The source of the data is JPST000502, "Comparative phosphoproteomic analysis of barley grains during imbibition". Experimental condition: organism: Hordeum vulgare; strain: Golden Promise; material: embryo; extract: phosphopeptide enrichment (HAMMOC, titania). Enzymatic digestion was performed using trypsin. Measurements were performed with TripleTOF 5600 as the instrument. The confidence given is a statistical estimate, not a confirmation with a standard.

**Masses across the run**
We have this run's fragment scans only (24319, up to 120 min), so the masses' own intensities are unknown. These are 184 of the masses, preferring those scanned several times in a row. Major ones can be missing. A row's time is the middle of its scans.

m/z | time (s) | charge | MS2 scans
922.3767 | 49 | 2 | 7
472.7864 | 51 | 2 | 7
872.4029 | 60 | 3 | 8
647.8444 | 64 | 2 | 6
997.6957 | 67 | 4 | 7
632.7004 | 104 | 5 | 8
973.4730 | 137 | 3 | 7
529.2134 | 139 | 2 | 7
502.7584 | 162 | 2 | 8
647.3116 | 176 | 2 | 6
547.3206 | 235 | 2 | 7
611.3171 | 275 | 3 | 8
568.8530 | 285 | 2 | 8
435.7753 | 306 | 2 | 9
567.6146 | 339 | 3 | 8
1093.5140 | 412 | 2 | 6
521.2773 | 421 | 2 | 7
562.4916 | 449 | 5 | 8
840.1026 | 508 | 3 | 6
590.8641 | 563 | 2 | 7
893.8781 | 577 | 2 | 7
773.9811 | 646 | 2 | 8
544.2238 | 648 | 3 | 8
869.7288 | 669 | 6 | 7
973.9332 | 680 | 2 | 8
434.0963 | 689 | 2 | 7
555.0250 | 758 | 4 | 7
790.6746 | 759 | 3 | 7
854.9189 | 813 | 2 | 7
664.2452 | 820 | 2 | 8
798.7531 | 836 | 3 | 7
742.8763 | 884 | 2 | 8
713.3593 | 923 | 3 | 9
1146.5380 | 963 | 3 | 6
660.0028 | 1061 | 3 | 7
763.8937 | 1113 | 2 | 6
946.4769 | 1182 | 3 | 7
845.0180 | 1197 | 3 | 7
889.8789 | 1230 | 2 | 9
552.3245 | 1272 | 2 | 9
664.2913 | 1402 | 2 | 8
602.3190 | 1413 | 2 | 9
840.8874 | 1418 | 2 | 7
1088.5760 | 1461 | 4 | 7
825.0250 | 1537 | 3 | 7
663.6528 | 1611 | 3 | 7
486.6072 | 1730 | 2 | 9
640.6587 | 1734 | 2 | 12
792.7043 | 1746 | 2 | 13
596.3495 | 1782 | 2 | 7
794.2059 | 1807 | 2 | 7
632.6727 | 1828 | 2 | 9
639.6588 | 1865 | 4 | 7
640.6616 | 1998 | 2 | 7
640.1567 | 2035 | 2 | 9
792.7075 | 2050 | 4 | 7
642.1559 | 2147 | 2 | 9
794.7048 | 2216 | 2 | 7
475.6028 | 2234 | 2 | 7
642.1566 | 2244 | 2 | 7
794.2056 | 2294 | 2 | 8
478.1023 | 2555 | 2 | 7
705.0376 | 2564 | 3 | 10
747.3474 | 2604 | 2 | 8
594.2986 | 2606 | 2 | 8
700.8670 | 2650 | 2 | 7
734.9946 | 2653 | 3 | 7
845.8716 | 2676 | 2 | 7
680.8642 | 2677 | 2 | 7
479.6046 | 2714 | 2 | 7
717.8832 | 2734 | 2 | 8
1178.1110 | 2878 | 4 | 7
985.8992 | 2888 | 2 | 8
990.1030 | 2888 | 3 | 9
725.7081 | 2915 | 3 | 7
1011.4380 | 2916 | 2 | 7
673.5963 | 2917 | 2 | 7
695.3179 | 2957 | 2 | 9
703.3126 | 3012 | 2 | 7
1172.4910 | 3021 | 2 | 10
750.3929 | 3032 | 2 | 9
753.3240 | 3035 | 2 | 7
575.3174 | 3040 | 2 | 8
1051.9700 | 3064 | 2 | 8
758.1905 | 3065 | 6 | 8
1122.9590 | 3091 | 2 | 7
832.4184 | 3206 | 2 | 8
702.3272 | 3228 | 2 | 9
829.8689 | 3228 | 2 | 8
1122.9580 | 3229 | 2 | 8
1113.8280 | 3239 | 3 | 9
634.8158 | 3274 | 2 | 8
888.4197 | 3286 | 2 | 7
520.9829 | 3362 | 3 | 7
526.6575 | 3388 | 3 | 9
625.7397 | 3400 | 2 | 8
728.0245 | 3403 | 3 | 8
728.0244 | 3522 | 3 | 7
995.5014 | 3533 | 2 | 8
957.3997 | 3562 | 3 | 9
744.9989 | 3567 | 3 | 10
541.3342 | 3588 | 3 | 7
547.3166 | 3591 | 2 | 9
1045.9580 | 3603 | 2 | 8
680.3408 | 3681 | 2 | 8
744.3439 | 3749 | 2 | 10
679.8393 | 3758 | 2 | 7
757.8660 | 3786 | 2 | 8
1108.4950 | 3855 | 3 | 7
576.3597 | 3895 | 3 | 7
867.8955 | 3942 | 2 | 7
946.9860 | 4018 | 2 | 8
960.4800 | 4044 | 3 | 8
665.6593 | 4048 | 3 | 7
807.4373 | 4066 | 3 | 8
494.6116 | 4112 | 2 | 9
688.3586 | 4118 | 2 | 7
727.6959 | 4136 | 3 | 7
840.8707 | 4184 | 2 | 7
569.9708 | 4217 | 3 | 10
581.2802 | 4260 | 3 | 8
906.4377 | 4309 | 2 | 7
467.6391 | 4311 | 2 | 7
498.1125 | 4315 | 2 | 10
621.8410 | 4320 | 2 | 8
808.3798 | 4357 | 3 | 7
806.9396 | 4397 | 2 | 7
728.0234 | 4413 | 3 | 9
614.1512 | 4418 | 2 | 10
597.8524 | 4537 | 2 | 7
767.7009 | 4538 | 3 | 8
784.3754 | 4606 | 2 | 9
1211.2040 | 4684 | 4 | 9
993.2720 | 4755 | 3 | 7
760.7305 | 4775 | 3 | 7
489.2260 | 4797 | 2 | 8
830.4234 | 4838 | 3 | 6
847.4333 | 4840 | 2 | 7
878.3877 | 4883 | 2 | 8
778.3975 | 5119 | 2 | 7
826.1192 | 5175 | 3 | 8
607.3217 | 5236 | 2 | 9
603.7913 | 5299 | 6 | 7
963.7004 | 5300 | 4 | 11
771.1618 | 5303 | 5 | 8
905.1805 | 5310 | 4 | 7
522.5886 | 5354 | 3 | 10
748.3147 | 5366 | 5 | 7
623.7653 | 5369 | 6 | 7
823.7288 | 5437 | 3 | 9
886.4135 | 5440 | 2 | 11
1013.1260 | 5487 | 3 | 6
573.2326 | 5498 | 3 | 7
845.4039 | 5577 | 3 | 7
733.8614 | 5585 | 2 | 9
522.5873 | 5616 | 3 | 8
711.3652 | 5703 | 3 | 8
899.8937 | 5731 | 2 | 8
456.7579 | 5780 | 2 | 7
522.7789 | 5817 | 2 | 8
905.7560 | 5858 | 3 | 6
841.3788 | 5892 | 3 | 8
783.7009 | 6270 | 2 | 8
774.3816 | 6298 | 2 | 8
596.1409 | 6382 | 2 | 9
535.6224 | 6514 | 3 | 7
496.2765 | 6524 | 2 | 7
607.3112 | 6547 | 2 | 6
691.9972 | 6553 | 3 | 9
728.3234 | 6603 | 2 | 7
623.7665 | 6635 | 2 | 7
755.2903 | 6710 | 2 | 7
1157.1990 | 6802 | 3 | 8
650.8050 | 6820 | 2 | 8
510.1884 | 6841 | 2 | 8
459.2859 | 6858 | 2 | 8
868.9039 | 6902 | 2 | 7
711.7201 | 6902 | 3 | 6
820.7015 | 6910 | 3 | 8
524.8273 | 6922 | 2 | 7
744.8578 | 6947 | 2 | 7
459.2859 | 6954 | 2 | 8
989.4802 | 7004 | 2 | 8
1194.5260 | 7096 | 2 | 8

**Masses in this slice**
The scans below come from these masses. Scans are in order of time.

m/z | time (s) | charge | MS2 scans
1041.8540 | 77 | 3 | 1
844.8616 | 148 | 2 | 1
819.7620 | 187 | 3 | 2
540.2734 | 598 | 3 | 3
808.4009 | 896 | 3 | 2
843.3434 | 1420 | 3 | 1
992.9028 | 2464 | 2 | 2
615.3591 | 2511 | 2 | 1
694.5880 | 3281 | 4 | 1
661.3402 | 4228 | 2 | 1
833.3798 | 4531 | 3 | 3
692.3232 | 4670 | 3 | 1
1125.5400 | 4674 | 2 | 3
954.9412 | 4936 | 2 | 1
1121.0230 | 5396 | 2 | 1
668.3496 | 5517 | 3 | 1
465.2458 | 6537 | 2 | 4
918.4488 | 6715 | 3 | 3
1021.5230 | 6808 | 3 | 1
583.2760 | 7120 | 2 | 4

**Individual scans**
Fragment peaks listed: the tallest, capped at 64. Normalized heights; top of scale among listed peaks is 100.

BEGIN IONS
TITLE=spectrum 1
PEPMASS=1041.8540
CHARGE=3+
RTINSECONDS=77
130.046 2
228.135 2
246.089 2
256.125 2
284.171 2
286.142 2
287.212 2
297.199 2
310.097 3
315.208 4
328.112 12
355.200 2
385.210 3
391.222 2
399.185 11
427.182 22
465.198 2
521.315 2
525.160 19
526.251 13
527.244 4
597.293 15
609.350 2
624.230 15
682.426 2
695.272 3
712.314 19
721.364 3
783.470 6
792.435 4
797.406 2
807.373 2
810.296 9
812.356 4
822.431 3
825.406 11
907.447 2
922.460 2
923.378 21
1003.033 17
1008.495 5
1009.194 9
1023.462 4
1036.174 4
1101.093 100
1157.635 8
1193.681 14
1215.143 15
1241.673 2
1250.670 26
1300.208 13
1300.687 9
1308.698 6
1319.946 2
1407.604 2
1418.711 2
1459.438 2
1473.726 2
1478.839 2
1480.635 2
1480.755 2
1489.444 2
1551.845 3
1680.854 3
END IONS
Identified fragments:
228.135,int. QV
286.142,int. VAD
315.208,y3
328.112,b3-H3PO4
385.210,int. DVVA
427.182,b4-H3PO4
525.160,b4
526.251,b5-H3PO4
597.293,b6-H3PO4
624.230,b5
682.426,y7
695.272,b6
712.314,b7-H3PO4
783.470,y8
810.296,b7
825.406,b8-H3PO4
922.460,b9-H3PO4
923.378,b8
1003.033,y20 2+
1009.194,parent-H3PO4 3+
1036.174,parent-NH3 3+
1101.093,y22 2+
1157.635,y23 2+
1193.681,y12
1215.143,y24 2+
1241.673,y25-H2O 2+
1250.670,y25 2+
1300.208,y26 2+
1308.698,y13
1551.845,y16
1680.854,y17
Best candidate: [+42.0106]-ST[+79.9663]DVVADIPVPQVEATADPVVDTPAAKPAK
Probability: 60%
Other contenders: [+42.0106]-S[+79.9663]TDVVADIPVPQVEATADPVVDTPAAKPAK [40%]
The site of the modification is ambiguous.

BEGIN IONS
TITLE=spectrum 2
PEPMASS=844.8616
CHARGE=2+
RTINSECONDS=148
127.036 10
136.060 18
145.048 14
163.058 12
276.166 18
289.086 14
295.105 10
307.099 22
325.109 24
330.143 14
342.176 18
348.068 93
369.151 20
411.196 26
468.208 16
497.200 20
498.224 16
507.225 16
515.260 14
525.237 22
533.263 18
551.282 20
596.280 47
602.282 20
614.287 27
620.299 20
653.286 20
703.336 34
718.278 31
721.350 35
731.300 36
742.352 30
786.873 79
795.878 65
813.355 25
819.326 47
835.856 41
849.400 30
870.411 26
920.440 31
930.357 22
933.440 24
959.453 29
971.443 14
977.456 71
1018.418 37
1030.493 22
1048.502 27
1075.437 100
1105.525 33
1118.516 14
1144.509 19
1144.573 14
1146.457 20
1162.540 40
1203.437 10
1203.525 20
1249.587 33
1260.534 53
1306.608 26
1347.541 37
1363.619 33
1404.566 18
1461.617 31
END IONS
Identified fragments:
276.166,y2
342.176,b5
411.196,b6-H2O
525.237,b8-H2O
533.263,y5-H3PO4
596.280,b9-H2O
614.287,b9
620.299,y6-H3PO4
718.278,y6
721.350,y7-H3PO4
731.300,y16 2+
742.352,b11
795.878,parent-H3PO4 2+
819.326,y7
835.856,parent-H2O 2+
849.400,y8-H3PO4
870.411,b12
920.440,y9-H3PO4
930.357,y8-NH3
971.443,b13
977.456,y10-H3PO4
1018.418,y9
1048.502,y11-H3PO4
1075.437,y10
1105.525,y12-H3PO4
1146.457,y11
1162.540,y13-H3PO4
1249.587,y14-H3PO4
1260.534,y13
1306.608,y15-H3PO4
1347.541,y14
1363.619,y16-H3PO4
1404.566,y15
1461.617,y16
Best candidate: AGVGGSGGAGAQTSSST[+79.9663]TR
Probability: 40%
Other contenders: AGVGGSGGAGAQTSSS[+79.9663]TTR [25%]; AGVGGSGGAGAQTSS[+79.9663]STTR [15%]; AGVGGSGGAGAQTS[+79.9663]SSTTR [15%]
The site of the modification is ambiguous.

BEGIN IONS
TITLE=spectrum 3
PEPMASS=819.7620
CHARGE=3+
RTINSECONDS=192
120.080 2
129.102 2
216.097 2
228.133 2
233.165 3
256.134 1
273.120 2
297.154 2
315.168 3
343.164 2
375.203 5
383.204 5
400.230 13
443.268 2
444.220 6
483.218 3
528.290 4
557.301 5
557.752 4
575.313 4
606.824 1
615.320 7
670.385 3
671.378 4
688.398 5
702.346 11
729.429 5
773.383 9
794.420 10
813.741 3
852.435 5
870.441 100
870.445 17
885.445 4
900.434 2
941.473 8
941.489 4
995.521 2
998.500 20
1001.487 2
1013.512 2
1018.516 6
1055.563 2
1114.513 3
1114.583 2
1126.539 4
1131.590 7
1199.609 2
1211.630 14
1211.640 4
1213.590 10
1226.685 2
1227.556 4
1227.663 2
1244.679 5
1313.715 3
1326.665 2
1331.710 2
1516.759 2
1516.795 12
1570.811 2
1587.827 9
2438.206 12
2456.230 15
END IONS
Identified fragments:
120.080,immonium F
216.097,int. TN
228.133,int. LN
233.165,a2
256.134,y4-NH3 2+
273.120,int. SQG
297.154,int. GAPA
343.164,y6-NH3 2+
375.203,b3
383.204,y3-NH3
400.230,y3
444.220,b4-H2O
528.290,y4
557.301,b5-H2O
575.313,b5
615.320,y5
670.385,b6-H2O
671.378,b6-NH3
688.398,b6
702.346,y6
773.383,y7
813.741,parent-H2O 3+
852.435,y8-H2O
870.445,y8
885.445,y17 2+
941.473,y9
998.500,y10
1001.487,b9-NH3
1018.516,b9
1114.583,b10-NH3
1126.539,y11
1131.590,b10
1213.590,y12
1226.685,b11-H2O
1227.663,b11-NH3
1244.679,b11
1313.715,b12-H2O
1326.665,y13
1331.710,b12
1516.795,b14
1570.811,b15-NH3
1587.827,b15
Best candidate: FLNSLLTNDLLSQGAPASSQPQR
Probability: 99%
Other contenders: -

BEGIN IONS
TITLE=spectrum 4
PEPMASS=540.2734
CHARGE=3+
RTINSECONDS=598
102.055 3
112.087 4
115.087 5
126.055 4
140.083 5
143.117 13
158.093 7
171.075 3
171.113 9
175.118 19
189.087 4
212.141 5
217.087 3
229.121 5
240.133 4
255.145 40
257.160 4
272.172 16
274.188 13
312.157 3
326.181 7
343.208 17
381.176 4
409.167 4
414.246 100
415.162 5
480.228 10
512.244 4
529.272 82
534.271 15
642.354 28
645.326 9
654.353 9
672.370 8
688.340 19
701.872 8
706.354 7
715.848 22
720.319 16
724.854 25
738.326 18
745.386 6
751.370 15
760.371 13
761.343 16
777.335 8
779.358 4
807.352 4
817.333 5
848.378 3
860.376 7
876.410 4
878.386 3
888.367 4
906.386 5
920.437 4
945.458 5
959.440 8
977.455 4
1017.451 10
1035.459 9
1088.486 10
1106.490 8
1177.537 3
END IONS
Identified fragments:
102.055,immonium E
112.087,immonium R-NH3
158.093,y1-NH3
175.118,y1
189.087,a2
312.157,b3-H2O
480.228,y9-H2O 2+
534.271,y4
642.354,b7
645.326,y13 2+
701.872,y14 2+
920.437,y8
977.455,y9
Best candidate: TDLAAAVGADLSVMER
Probability: 50%
Other contenders: -

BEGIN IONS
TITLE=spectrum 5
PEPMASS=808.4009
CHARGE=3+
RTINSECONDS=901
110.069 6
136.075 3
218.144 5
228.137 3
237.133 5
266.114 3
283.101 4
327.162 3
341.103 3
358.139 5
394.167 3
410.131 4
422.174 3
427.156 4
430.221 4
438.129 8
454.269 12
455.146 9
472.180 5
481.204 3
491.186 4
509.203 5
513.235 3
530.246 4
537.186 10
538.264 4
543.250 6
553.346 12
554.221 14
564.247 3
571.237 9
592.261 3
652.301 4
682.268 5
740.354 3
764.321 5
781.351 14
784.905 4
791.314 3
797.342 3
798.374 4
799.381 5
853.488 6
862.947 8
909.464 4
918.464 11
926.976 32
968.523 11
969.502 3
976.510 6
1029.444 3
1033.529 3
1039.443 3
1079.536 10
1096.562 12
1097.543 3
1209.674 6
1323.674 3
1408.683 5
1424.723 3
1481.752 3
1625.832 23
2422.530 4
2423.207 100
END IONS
Identified fragments:
110.069,immonium H
237.133,int. VH
341.103,b4-NH3
358.139,b4
454.269,y4
455.146,b5-NH3
472.180,b5
543.250,a6
553.346,y5
554.221,b6-NH3
571.237,b6
682.268,b7-NH3
781.351,b8-NH3
784.905,y15 2+
798.374,b8
853.488,y8
862.947,y17 2+
918.464,y18-NH3 2+
926.976,y18 2+
968.523,y9
976.510,y19 2+
1033.529,y20 2+
1079.536,y10-NH3
1096.562,y10
1209.674,y11
1424.723,y13
1481.752,y14
1625.832,y16
Best candidate: GDANNVQVGSGTNIQDNSVVHVAK
Probability: 99%
Other contenders: -

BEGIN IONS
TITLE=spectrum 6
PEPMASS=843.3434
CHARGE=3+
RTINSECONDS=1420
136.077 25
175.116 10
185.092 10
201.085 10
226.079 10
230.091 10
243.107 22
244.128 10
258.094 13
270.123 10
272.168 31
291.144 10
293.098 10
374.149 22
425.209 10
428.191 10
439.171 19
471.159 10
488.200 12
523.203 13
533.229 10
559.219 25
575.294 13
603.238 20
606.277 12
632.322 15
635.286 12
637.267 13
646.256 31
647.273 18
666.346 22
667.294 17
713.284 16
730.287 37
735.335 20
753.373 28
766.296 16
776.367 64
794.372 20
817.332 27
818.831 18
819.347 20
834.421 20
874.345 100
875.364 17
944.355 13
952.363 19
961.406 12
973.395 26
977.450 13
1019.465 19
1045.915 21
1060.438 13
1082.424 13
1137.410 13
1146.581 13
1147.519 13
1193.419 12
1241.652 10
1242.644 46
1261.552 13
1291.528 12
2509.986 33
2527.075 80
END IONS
Identified fragments:
136.077,immonium Y
175.116,y1
226.079,b2-NH3
243.107,b2
244.128,int. SVG
272.168,y2
374.149,b3
439.171,y3
471.159,b4-NH3
488.200,b4
559.219,b5
575.294,y5-H3PO4
632.322,y6-H3PO4
730.287,b7
776.367,y8-H3PO4
817.332,y7
874.345,y8
973.395,y9
1060.438,y10
Best candidate: NQMNAGNFTSSDNSSVGSGYAS[+79.9663]PR
Probability: 99%
Other contenders: -

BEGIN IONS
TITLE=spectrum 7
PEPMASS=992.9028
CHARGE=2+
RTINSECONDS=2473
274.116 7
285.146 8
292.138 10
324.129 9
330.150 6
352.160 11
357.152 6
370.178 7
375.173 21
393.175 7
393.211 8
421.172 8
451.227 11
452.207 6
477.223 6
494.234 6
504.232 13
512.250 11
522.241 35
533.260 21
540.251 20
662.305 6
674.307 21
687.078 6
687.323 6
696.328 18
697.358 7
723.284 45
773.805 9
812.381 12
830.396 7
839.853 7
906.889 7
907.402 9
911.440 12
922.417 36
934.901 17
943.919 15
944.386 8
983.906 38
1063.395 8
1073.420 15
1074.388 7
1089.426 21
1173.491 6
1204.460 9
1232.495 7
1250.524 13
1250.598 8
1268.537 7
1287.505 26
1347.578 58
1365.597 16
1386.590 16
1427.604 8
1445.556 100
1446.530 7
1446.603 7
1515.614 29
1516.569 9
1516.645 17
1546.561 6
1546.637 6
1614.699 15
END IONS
Identified fragments:
274.116,b3-H2O
393.175,int. GSFT
421.172,int. YEQ
512.250,a5
522.241,b5-H2O
533.260,y4
540.251,b5
674.307,y12-H3PO4 2+
696.328,y5
723.284,y12 2+
773.805,y13 2+
922.417,y7
943.919,parent-H3PO4 2+
983.906,parent-H2O 2+
1063.395,b10
1089.426,y8
1204.460,y9
1250.524,y11-H3PO4
1347.578,y12-H3PO4
1445.556,y12
Best candidate: FGSFTPGSDS[+79.9663]PEYEQTR
Probability: 99%
Other contenders: -
Another precursor seems to contribute: GNPTVEVDVC[+57.0215]C[+57.0215]SDGTFAR, 2+, precursor 992.43. Ions: b8 812.381, y9 1073.420, y11 1287.505, y13 1515.614, y14 1614.699

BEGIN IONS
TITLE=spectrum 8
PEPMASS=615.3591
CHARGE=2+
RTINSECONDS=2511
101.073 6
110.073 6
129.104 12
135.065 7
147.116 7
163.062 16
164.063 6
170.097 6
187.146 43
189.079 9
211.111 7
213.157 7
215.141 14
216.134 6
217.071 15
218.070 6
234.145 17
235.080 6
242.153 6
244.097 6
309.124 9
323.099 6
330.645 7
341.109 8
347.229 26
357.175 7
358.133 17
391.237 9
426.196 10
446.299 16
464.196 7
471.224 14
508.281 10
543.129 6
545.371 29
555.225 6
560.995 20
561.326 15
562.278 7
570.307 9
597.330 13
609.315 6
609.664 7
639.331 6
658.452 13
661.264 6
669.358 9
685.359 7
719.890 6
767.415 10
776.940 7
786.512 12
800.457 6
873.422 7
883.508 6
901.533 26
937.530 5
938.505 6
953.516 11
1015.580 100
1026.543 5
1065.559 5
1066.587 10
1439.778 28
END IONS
Identified fragments:
129.104,y1-H2O
187.146,a2
215.141,b2
216.134,y2-H2O
234.145,y2
242.153,int. QI
347.229,y3
426.196,b4-H2O
446.299,y4
471.224,int. LNDQ
545.371,y5
658.452,y6
685.359,b6
786.512,y7
901.533,y8
1015.580,y9
1066.587,b10-NH3
Best candidate: TLNDQIVVLSK
Probability: 99%
Other contenders: -

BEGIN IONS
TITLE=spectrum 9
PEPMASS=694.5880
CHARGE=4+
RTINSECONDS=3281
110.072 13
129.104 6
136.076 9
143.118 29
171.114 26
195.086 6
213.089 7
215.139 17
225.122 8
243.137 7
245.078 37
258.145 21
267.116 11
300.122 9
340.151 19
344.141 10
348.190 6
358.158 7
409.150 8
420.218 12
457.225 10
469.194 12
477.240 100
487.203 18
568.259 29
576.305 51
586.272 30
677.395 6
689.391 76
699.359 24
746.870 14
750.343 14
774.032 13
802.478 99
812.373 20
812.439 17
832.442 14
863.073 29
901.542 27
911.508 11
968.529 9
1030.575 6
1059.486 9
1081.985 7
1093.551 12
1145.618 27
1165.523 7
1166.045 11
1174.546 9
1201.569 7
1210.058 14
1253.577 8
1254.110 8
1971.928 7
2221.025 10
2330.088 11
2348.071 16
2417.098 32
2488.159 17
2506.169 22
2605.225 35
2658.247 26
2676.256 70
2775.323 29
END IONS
Identified fragments: no ion series assigned
Best candidate: unidentified

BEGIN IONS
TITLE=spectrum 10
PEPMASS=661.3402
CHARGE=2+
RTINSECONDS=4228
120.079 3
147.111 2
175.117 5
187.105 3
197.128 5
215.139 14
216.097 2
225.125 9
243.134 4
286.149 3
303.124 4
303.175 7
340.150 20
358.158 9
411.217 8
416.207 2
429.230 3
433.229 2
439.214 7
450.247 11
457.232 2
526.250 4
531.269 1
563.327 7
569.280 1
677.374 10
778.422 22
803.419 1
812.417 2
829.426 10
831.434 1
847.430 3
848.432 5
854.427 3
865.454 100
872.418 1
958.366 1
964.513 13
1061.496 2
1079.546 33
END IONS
Identified fragments:
120.079,immonium F
175.117,y1
215.139,a2
216.097,int. TN
225.125,b2-H2O
243.134,b2
286.149,y2-NH3
303.175,y2
340.150,b3-H2O
358.158,b3
429.230,a4
433.229,y7 2+
439.214,b4-H2O
450.247,y3
457.232,b4
526.250,b5-H2O
531.269,y9-H2O 2+
563.327,y4
677.374,y5
778.422,y6
847.430,y7-H2O
848.432,y7-NH3
854.427,b8-H2O
865.454,y7
964.513,y8
1079.546,y9
Best candidate: ELDVSTNLFQR
Probability: 99%
Other contenders: -

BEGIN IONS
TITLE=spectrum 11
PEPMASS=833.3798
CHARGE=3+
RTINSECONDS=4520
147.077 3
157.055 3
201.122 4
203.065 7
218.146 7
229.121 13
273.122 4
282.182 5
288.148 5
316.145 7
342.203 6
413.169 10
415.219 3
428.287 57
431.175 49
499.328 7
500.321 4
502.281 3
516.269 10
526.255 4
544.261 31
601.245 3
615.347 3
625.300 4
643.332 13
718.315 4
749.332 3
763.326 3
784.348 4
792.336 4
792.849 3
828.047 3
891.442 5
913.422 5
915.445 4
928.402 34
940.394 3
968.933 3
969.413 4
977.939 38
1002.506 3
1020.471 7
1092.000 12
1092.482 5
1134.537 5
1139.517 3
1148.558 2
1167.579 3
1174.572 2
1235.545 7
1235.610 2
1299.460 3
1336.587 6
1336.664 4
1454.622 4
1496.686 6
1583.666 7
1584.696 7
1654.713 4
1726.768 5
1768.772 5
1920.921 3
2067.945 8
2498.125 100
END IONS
Identified fragments:
201.122,y2-NH3
203.065,b2
218.146,y2
282.182,int. LAP
316.145,b3
342.203,int. IDI
413.169,b4-H2O
415.219,int. DIVS
428.287,y4
431.175,b4
499.328,y5
516.269,a5
526.255,b5-H2O
544.261,b5
643.332,b6
792.336,y12 2+
915.445,b9
928.402,y15 2+
968.933,y16-H2O 2+
969.413,y16-NH3 2+
977.939,y16 2+
1020.471,y7
1092.000,y18 2+
1134.537,y8
1139.517,y19-H2O 2+
1583.666,y12
1654.713,y13
1768.772,y14
2067.945,y17
2498.125,parent
Best candidate: SDIDIVSNASC[+57.0215]TTNC[+305.0682]LAPLAK
Probability: 70%
Other contenders: SDLDIVSNASC[+57.0215]TTNC[+305.0682]LAPLAK [15%]
The sequence fits with Ile and with Leu.

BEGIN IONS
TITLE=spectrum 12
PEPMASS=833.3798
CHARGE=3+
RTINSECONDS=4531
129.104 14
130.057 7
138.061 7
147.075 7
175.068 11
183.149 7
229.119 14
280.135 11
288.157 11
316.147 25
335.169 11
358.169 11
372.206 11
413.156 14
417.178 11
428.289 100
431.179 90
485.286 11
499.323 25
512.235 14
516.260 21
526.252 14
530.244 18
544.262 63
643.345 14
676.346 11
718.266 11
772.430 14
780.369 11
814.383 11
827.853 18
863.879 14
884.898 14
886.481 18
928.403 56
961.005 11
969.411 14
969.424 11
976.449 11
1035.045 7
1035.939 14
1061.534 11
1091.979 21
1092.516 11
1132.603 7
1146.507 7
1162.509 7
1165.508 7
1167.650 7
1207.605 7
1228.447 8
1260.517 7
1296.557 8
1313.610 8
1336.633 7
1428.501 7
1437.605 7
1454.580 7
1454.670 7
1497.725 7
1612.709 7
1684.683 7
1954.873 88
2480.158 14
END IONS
Identified fragments:
175.068,a2
229.119,int. DI
288.157,a3
316.147,b3
428.289,y4
431.179,b4
499.323,y5
526.252,b5-H2O
544.262,b5
772.430,y7
827.853,y13 2+
884.898,y14 2+
886.481,y8
928.403,y15 2+
969.424,y16-NH3 2+
1091.979,y18 2+
1954.873,y16
Best candidate: SDIDIVSNASC[+305.0682]TTNC[+57.0215]LAPLAK
Probability: 70%
Other contenders: SDLDIVSNASC[+305.0682]TTNC[+57.0215]LAPLAK [15%]
The sequence fits with Ile and with Leu.

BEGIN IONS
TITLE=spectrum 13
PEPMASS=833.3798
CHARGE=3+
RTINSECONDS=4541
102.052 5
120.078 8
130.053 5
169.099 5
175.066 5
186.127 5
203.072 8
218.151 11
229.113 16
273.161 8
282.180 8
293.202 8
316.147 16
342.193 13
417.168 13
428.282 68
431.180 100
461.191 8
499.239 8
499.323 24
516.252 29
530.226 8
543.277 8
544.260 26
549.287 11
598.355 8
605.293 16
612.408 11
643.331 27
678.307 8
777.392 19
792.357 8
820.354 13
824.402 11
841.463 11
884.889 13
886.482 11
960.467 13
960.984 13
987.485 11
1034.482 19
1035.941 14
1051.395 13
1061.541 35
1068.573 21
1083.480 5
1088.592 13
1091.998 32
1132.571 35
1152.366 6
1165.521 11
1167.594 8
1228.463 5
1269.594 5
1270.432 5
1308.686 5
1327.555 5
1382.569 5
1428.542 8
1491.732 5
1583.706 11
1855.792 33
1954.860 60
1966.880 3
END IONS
Identified fragments:
169.099,int. AP
218.151,y2
282.180,int. LAP
316.147,b3
428.282,y4
431.180,b4
499.323,y5
544.260,b5
612.408,y6
643.331,b6
792.357,y12 2+
884.889,y14 2+
886.482,y8
1034.482,y17 2+
1083.480,y18-NH3 2+
1088.592,y10
1091.998,y18 2+
1583.706,y12
1855.792,y15
1954.860,y16
Best candidate: SDIDIVSNASC[+305.0682]TTNC[+57.0215]LAPLAK
Probability: 70%
Other contenders: SDLDIVSNASC[+305.0682]TTNC[+57.0215]LAPLAK [15%]
The sequence fits with Ile and with Leu.

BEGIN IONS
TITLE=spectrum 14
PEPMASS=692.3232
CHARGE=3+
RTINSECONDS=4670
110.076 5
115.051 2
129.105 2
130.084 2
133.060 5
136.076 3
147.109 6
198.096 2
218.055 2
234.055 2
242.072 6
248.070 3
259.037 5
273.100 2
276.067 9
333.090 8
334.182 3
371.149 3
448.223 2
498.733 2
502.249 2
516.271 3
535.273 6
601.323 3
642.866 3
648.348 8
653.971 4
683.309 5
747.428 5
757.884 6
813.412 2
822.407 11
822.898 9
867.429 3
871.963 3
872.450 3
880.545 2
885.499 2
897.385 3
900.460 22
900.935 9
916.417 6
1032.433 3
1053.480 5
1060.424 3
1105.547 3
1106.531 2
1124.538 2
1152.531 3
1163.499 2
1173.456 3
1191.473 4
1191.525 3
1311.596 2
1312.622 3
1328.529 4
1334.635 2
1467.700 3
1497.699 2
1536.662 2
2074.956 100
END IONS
Identified fragments:
130.084,y1-NH3
248.070,a2
276.067,b2
333.090,b3
535.273,y5
642.866,y11 2+
648.348,y6
747.428,y7
757.884,y13 2+
813.412,y14-H2O 2+
822.407,y14 2+
900.460,y16 2+
1060.424,b9
1173.456,b10-H2O
1191.473,b10
1328.529,b11
2074.956,parent
Best candidate: DC[+57.0215]GVEDDRLMHVISDSVK
Probability: 99%
Other contenders: -

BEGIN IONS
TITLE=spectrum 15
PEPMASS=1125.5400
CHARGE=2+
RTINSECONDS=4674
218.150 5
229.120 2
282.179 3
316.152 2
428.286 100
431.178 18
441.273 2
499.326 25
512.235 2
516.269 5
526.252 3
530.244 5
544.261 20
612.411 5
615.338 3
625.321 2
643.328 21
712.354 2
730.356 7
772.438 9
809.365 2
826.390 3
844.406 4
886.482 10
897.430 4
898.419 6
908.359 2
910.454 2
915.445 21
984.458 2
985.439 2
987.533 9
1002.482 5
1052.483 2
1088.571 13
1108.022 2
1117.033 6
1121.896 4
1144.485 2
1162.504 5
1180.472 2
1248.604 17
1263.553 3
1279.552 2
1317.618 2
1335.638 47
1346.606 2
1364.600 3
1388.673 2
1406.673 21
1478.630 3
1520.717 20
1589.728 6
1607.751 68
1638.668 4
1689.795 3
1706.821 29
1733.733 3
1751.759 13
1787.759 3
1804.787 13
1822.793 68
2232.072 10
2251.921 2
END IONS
Identified fragments:
218.150,y2
229.120,int. DI
282.179,int. LAP
316.152,b3
428.286,y4
431.178,b4
441.273,int. IDIV
499.326,y5
516.269,a5
526.252,b5-H2O
544.261,b5
612.411,y6
615.338,a6
625.321,b6-H2O
643.328,b6
712.354,b7-H2O
730.356,b7
772.438,y7
826.390,b8-H2O
844.406,b8
886.482,y8
897.430,b9-H2O
898.419,b9-NH3
910.454,y17 2+
915.445,b9
984.458,b10-H2O
985.439,b10-NH3
987.533,y9
1002.482,b10
1088.571,y10
1117.033,parent-NH3 2+
1144.485,b11-H2O
1162.504,b11
1248.604,y11
1263.553,b12
1317.618,y12-H2O
1335.638,y12
1364.600,b13
1388.673,y13-H2O
1406.673,y13
1478.630,b14
1520.717,y14
1589.728,y15-H2O
1607.751,y15
1638.668,b15
1689.795,y16-NH3
1706.821,y16
1733.733,b16-H2O
1751.759,b16
1804.787,b17-H2O
1822.793,b17
Best candidate: SDIDIVSNASC[+57.0215]TTNC[+57.0215]LAPLAK
Probability: 65%
Other contenders: SDLDIVSNASC[+57.0215]TTNC[+57.0215]LAPLAK [35%]
The sequence fits with Ile and with Leu.

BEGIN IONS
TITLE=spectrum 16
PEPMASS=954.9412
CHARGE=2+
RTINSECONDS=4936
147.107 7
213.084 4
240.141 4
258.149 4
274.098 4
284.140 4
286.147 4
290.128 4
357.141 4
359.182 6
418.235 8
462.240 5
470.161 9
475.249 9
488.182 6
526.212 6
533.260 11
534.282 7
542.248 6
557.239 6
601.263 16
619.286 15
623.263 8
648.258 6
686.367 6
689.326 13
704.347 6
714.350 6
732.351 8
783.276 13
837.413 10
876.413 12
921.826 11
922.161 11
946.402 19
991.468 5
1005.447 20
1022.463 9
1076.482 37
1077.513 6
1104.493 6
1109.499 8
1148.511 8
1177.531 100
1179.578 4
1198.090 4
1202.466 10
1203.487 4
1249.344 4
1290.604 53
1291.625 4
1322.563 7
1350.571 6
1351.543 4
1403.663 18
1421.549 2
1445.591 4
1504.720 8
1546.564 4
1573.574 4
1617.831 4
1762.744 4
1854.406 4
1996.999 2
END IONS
Identified fragments:
258.149,y2-H2O
274.098,b3
418.235,y4
488.182,b5-H2O
533.260,y5
601.263,b6-H2O
619.286,b6
714.350,b7-H2O
732.351,b7
1005.447,y9
1076.482,y10
1148.511,b11
1177.531,y11
1290.604,y12
1403.663,y13
1504.720,y14
1762.744,b17
Best candidate: ESGMTLITAEDLDDAAEK
Probability: 99%
Other contenders: -

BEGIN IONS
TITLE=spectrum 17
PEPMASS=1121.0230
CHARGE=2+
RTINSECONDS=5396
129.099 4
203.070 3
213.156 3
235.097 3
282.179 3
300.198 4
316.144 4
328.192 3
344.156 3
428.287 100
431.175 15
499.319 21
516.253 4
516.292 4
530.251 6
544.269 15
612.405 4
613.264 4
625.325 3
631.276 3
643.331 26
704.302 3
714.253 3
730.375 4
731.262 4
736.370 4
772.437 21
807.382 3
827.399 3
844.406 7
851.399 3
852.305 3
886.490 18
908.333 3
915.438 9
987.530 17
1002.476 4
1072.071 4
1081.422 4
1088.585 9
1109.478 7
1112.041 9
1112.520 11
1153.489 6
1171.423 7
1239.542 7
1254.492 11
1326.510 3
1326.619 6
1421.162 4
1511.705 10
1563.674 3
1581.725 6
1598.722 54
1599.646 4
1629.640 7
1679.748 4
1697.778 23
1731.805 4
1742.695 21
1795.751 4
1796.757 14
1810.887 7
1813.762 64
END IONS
Identified fragments:
203.070,b2
282.179,int. LAP
316.144,b3
428.287,y4
431.175,b4
499.319,y5
544.269,b5
612.405,y6
625.325,b6-H2O
643.331,b6
730.375,b7
772.437,y7
844.406,b8
886.490,y8
915.438,b9
987.530,y9
1002.476,b10
1088.585,y10
1112.520,parent-NH3 2+
1153.489,b11
1254.492,b12
1326.619,y12
1511.705,y14
1598.722,y15
1629.640,b15
1679.748,y16-H2O
1697.778,y16
1742.695,b16
1795.751,b17-H2O
1796.757,b17-NH3
1810.887,y17
1813.762,b17
Best candidate: SDIDIVSNASC[+47.9847]TTNC[+57.0215]LAPLAK
Probability: 70%
Other contenders: SDLDIVSNASC[+47.9847]TTNC[+57.0215]LAPLAK [15%]
The sequence fits with Ile and with Leu.

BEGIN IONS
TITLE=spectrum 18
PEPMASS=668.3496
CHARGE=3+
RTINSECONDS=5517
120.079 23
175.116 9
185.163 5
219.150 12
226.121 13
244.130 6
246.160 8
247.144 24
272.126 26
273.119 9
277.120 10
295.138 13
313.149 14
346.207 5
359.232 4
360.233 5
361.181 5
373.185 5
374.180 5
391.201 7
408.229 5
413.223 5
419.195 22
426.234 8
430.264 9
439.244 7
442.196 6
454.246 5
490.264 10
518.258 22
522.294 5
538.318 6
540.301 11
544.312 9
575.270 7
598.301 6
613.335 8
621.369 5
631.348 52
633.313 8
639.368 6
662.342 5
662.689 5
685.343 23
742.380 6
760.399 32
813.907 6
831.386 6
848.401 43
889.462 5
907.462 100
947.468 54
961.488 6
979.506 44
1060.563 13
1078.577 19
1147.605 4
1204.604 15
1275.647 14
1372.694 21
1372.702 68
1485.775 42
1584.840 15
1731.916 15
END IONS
Identified fragments:
120.079,immonium F
175.116,y1
219.150,int. VF-CO
226.121,int. PAG
244.130,a3
247.144,int. VF
272.126,b3
273.119,int. SAN
313.149,int. PAGS
413.223,y3
419.195,b4
426.234,int. PAGSI
490.264,a5
518.258,b5
598.301,y5
613.335,b6-H2O
631.348,b6
662.342,parent-H2O 3+
685.343,y6
831.386,y7-NH3
848.401,y7
947.468,y8
1060.563,y9
1147.605,y10
1204.604,y11
1275.647,y12
1372.694,y13
1485.775,y14
1584.840,y15
1731.916,y16
Best candidate: GDVFVIPAGSIVYSANTHR
Probability: 99%
Other contenders: -

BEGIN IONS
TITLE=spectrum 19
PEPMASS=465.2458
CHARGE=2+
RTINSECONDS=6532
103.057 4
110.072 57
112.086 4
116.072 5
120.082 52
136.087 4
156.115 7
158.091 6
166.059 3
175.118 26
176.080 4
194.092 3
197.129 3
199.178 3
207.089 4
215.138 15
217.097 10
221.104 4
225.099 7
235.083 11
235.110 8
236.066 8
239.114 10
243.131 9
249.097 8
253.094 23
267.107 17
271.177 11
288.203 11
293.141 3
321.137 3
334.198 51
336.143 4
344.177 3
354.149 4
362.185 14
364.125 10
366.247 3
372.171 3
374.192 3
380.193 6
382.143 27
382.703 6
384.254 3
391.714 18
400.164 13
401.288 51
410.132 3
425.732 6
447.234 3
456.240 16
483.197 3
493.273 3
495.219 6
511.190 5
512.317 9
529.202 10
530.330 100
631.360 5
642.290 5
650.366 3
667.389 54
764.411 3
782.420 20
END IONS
Identified fragments:
110.072,immonium H
112.086,immonium R-NH3
120.082,immonium F
158.091,y1-NH3
175.118,y1
225.099,int. DH-CO
235.110,a2
239.114,int. HE-CO
249.097,int. HE-H2O
253.094,int. DH
267.107,int. HE
271.177,y2-NH3
288.203,y2
334.198,y5 2+
362.185,int. HEL-H2O
372.171,a3
380.193,int. HEL
382.703,y6-H2O 2+
391.714,y6 2+
400.164,b3
401.288,y3
456.240,parent-H2O 2+
495.219,int. DHEL
511.190,b4-H2O
512.317,y4-H2O
529.202,b4
530.330,y4
642.290,b5
650.366,y5-NH3
667.389,y5
764.411,y6-H2O
782.420,y6
Best candidate: FDHELIR
Probability: 50%
Other contenders: FDHELLR [50%]
The sequence fits with Ile and with Leu.

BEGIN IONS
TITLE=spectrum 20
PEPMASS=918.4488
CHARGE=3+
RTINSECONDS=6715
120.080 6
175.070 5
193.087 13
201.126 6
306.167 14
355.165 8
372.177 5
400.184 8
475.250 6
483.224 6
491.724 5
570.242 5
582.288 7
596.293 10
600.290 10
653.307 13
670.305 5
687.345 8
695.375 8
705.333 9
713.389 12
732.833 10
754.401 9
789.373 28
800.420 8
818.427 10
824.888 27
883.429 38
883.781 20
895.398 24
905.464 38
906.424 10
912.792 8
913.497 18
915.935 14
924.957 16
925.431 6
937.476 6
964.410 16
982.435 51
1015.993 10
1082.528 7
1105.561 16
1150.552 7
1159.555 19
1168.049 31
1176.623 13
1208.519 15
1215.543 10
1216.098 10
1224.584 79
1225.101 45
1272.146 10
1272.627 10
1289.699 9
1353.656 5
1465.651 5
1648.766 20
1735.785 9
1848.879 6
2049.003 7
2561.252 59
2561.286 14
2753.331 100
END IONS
Identified fragments:
175.070,y2-H2O
201.126,int. SL
306.167,y3
400.184,int. LNDG
483.224,int. PEQQ
491.724,b9 2+
653.307,b6
705.333,y7
732.833,b13 2+
789.373,b14 2+
800.420,y8-H2O
818.427,y8
824.888,b15 2+
895.398,b8
905.464,y9
915.935,b17-H2O 2+
924.957,b17 2+
964.410,b9-H2O
982.435,b9
1015.993,b19-H2O 2+
1105.561,y11
1159.555,b22-NH3 2+
1168.049,b22 2+
1176.623,y12
1208.519,b11
1216.098,b23-NH3 2+
1224.584,b23 2+
1225.101,y23-H2O 2+
1272.146,b24-H2O 2+
1272.627,b24-NH3 2+
1289.699,y13
1648.766,b15
1735.785,b16
1848.879,b17
2049.003,b19
2561.252,b24
2753.331,parent
Best candidate: SAQQHTNQSPEQQLASLSLNDGLISS
Probability: 99%
Other contenders: -

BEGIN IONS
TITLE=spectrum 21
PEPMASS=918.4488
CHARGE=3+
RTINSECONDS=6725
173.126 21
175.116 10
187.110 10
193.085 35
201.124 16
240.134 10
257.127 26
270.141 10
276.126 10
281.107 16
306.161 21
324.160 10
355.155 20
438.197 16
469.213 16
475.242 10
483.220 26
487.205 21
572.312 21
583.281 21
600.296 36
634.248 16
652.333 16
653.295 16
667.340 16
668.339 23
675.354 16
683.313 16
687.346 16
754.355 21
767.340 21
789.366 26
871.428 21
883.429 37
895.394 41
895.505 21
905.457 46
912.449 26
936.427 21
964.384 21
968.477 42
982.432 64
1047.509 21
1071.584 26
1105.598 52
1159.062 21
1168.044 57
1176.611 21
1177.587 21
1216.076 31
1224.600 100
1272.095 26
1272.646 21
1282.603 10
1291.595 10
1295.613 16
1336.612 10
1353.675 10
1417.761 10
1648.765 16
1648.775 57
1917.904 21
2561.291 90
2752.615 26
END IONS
The same precursor as scan 20 and at about the same time. Recurring here: that scan's b14 2+, b15, b22 2+, b23 2+, b24, y3, y9 and y12.
Identified fragments:
173.126,int. SL-CO
193.085,y2
201.124,int. SL
306.161,y3
483.220,int. PEQQ
653.295,b6
667.340,int. PEQQLA
767.340,b7
789.366,b14 2+
895.394,b8
905.457,y9
912.449,parent-H2O 3+
968.477,b18 2+
982.432,b9
1159.062,b22-H2O 2+
1168.044,b22 2+
1176.611,y12
1216.076,b23-NH3 2+
1224.600,b23 2+
1272.646,y13-NH3
1336.612,b12
1417.761,y14
1648.765,b15
1917.904,b18-H2O
2561.291,b24
Best candidate: SAQQHTNQSPEQQLASLSLNDGLISS
Probability: 90%
Other contenders: -

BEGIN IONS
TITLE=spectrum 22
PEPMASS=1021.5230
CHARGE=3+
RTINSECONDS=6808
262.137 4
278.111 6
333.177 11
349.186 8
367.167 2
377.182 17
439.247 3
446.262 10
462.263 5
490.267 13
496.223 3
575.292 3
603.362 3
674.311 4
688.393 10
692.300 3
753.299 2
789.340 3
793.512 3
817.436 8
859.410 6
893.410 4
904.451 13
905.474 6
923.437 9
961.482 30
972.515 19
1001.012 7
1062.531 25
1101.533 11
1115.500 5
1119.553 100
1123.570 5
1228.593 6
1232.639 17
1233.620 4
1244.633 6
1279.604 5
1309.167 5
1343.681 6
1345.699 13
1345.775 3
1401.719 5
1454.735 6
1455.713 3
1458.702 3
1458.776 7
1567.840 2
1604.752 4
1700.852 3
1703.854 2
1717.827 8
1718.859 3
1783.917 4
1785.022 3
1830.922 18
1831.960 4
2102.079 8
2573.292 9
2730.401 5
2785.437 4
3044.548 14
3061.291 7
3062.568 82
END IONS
Identified fragments:
262.137,y2
278.111,b3
333.177,y3
349.186,a4
377.182,b4
446.262,y4
490.267,b5
575.292,y5
674.311,b7-H2O
688.393,y6
789.340,b8-NH3
817.436,y7
859.410,b17 2+
893.410,b9
904.451,y8
961.482,y9
972.515,b19 2+
1001.012,b20 2+
1062.531,y10
1101.533,y11-H2O
1119.553,y11
1123.570,b23 2+
1232.639,y12
1244.633,b25 2+
1279.604,b13
1309.167,b26 2+
1343.681,y26 2+
1345.699,y13
1458.702,b29 2+
1458.776,y14
1604.752,b16
1717.827,b17
1830.922,b18
2102.079,b21
2573.292,y25
2730.401,b27
2785.437,y27
3062.568,parent
Best candidate: GGYVISDNSSGNKPDLILIGTGSELEIADK
Probability: 99%
Other contenders: -

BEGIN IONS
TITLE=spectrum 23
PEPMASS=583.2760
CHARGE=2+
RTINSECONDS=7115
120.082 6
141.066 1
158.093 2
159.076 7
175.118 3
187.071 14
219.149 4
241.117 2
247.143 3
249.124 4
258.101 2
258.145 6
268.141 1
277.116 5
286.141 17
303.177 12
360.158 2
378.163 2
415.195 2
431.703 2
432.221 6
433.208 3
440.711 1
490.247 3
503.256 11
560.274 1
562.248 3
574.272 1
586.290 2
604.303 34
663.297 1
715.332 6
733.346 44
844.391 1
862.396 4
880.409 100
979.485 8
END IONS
Identified fragments:
120.082,immonium F
158.093,y1-NH3
159.076,a2
175.118,y1
187.071,b2
219.149,int. VF-CO
247.143,int. VF
249.124,int. FE-CO
258.145,a3
277.116,int. FE
286.141,b3
303.177,y3
378.163,int. FET
415.195,b4-H2O
431.703,y8-H2O 2+
432.221,y4
433.208,b4
440.711,y8 2+
490.247,y9 2+
503.256,y5
562.248,b5
574.272,parent-H2O 2+
586.290,y6-H2O
604.303,y6
663.297,b6
715.332,y7-H2O
733.346,y7
862.396,y8-H2O
880.409,y8
979.485,y9
Best candidate: DAVFETAEGAR
Probability: 99%
Other contenders: -

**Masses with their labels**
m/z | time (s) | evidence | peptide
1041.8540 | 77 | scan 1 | [+42.0106]-ST[+79.9663]DVVADIPVPQVEATADPVVDTPAAKPAK (site uncertain)
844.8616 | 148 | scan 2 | AGVGGSGGAGAQTSSST[+79.9663]TR (site uncertain)
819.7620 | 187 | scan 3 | FLNSLLTNDLLSQGAPASSQPQR
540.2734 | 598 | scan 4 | TDLAAAVGADLSVMER (uncertain)
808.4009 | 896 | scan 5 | GDANNVQVGSGTNIQDNSVVHVAK
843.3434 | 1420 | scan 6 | NQMNAGNFTSSDNSSVGSGYAS[+79.9663]PR
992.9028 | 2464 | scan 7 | FGSFTPGSDS[+79.9663]PEYEQTR
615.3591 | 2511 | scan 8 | TLNDQIVVLSK
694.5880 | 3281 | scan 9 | unlabelled
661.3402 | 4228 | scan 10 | ELDVSTNLFQR
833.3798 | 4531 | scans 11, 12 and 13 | SDIDIVSNASC[+57.0215]TTNC[+305.0682]LAPLAK (I or L uncertain)
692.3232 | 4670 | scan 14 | DC[+57.0215]GVEDDRLMHVISDSVK
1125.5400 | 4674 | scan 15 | SDIDIVSNASC[+57.0215]TTNC[+57.0215]LAPLAK (I or L uncertain)
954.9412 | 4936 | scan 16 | ESGMTLITAEDLDDAAEK
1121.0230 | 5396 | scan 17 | SDIDIVSNASC[+47.9847]TTNC[+57.0215]LAPLAK (I or L uncertain)
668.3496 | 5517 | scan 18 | GDVFVIPAGSIVYSANTHR
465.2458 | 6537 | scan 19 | FDHELIR (I or L uncertain)
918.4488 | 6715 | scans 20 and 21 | SAQQHTNQSPEQQLASLSLNDGLISS
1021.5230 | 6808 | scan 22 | GGYVISDNSSGNKPDLILIGTGSELEIADK
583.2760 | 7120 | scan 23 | DAVFETAEGAR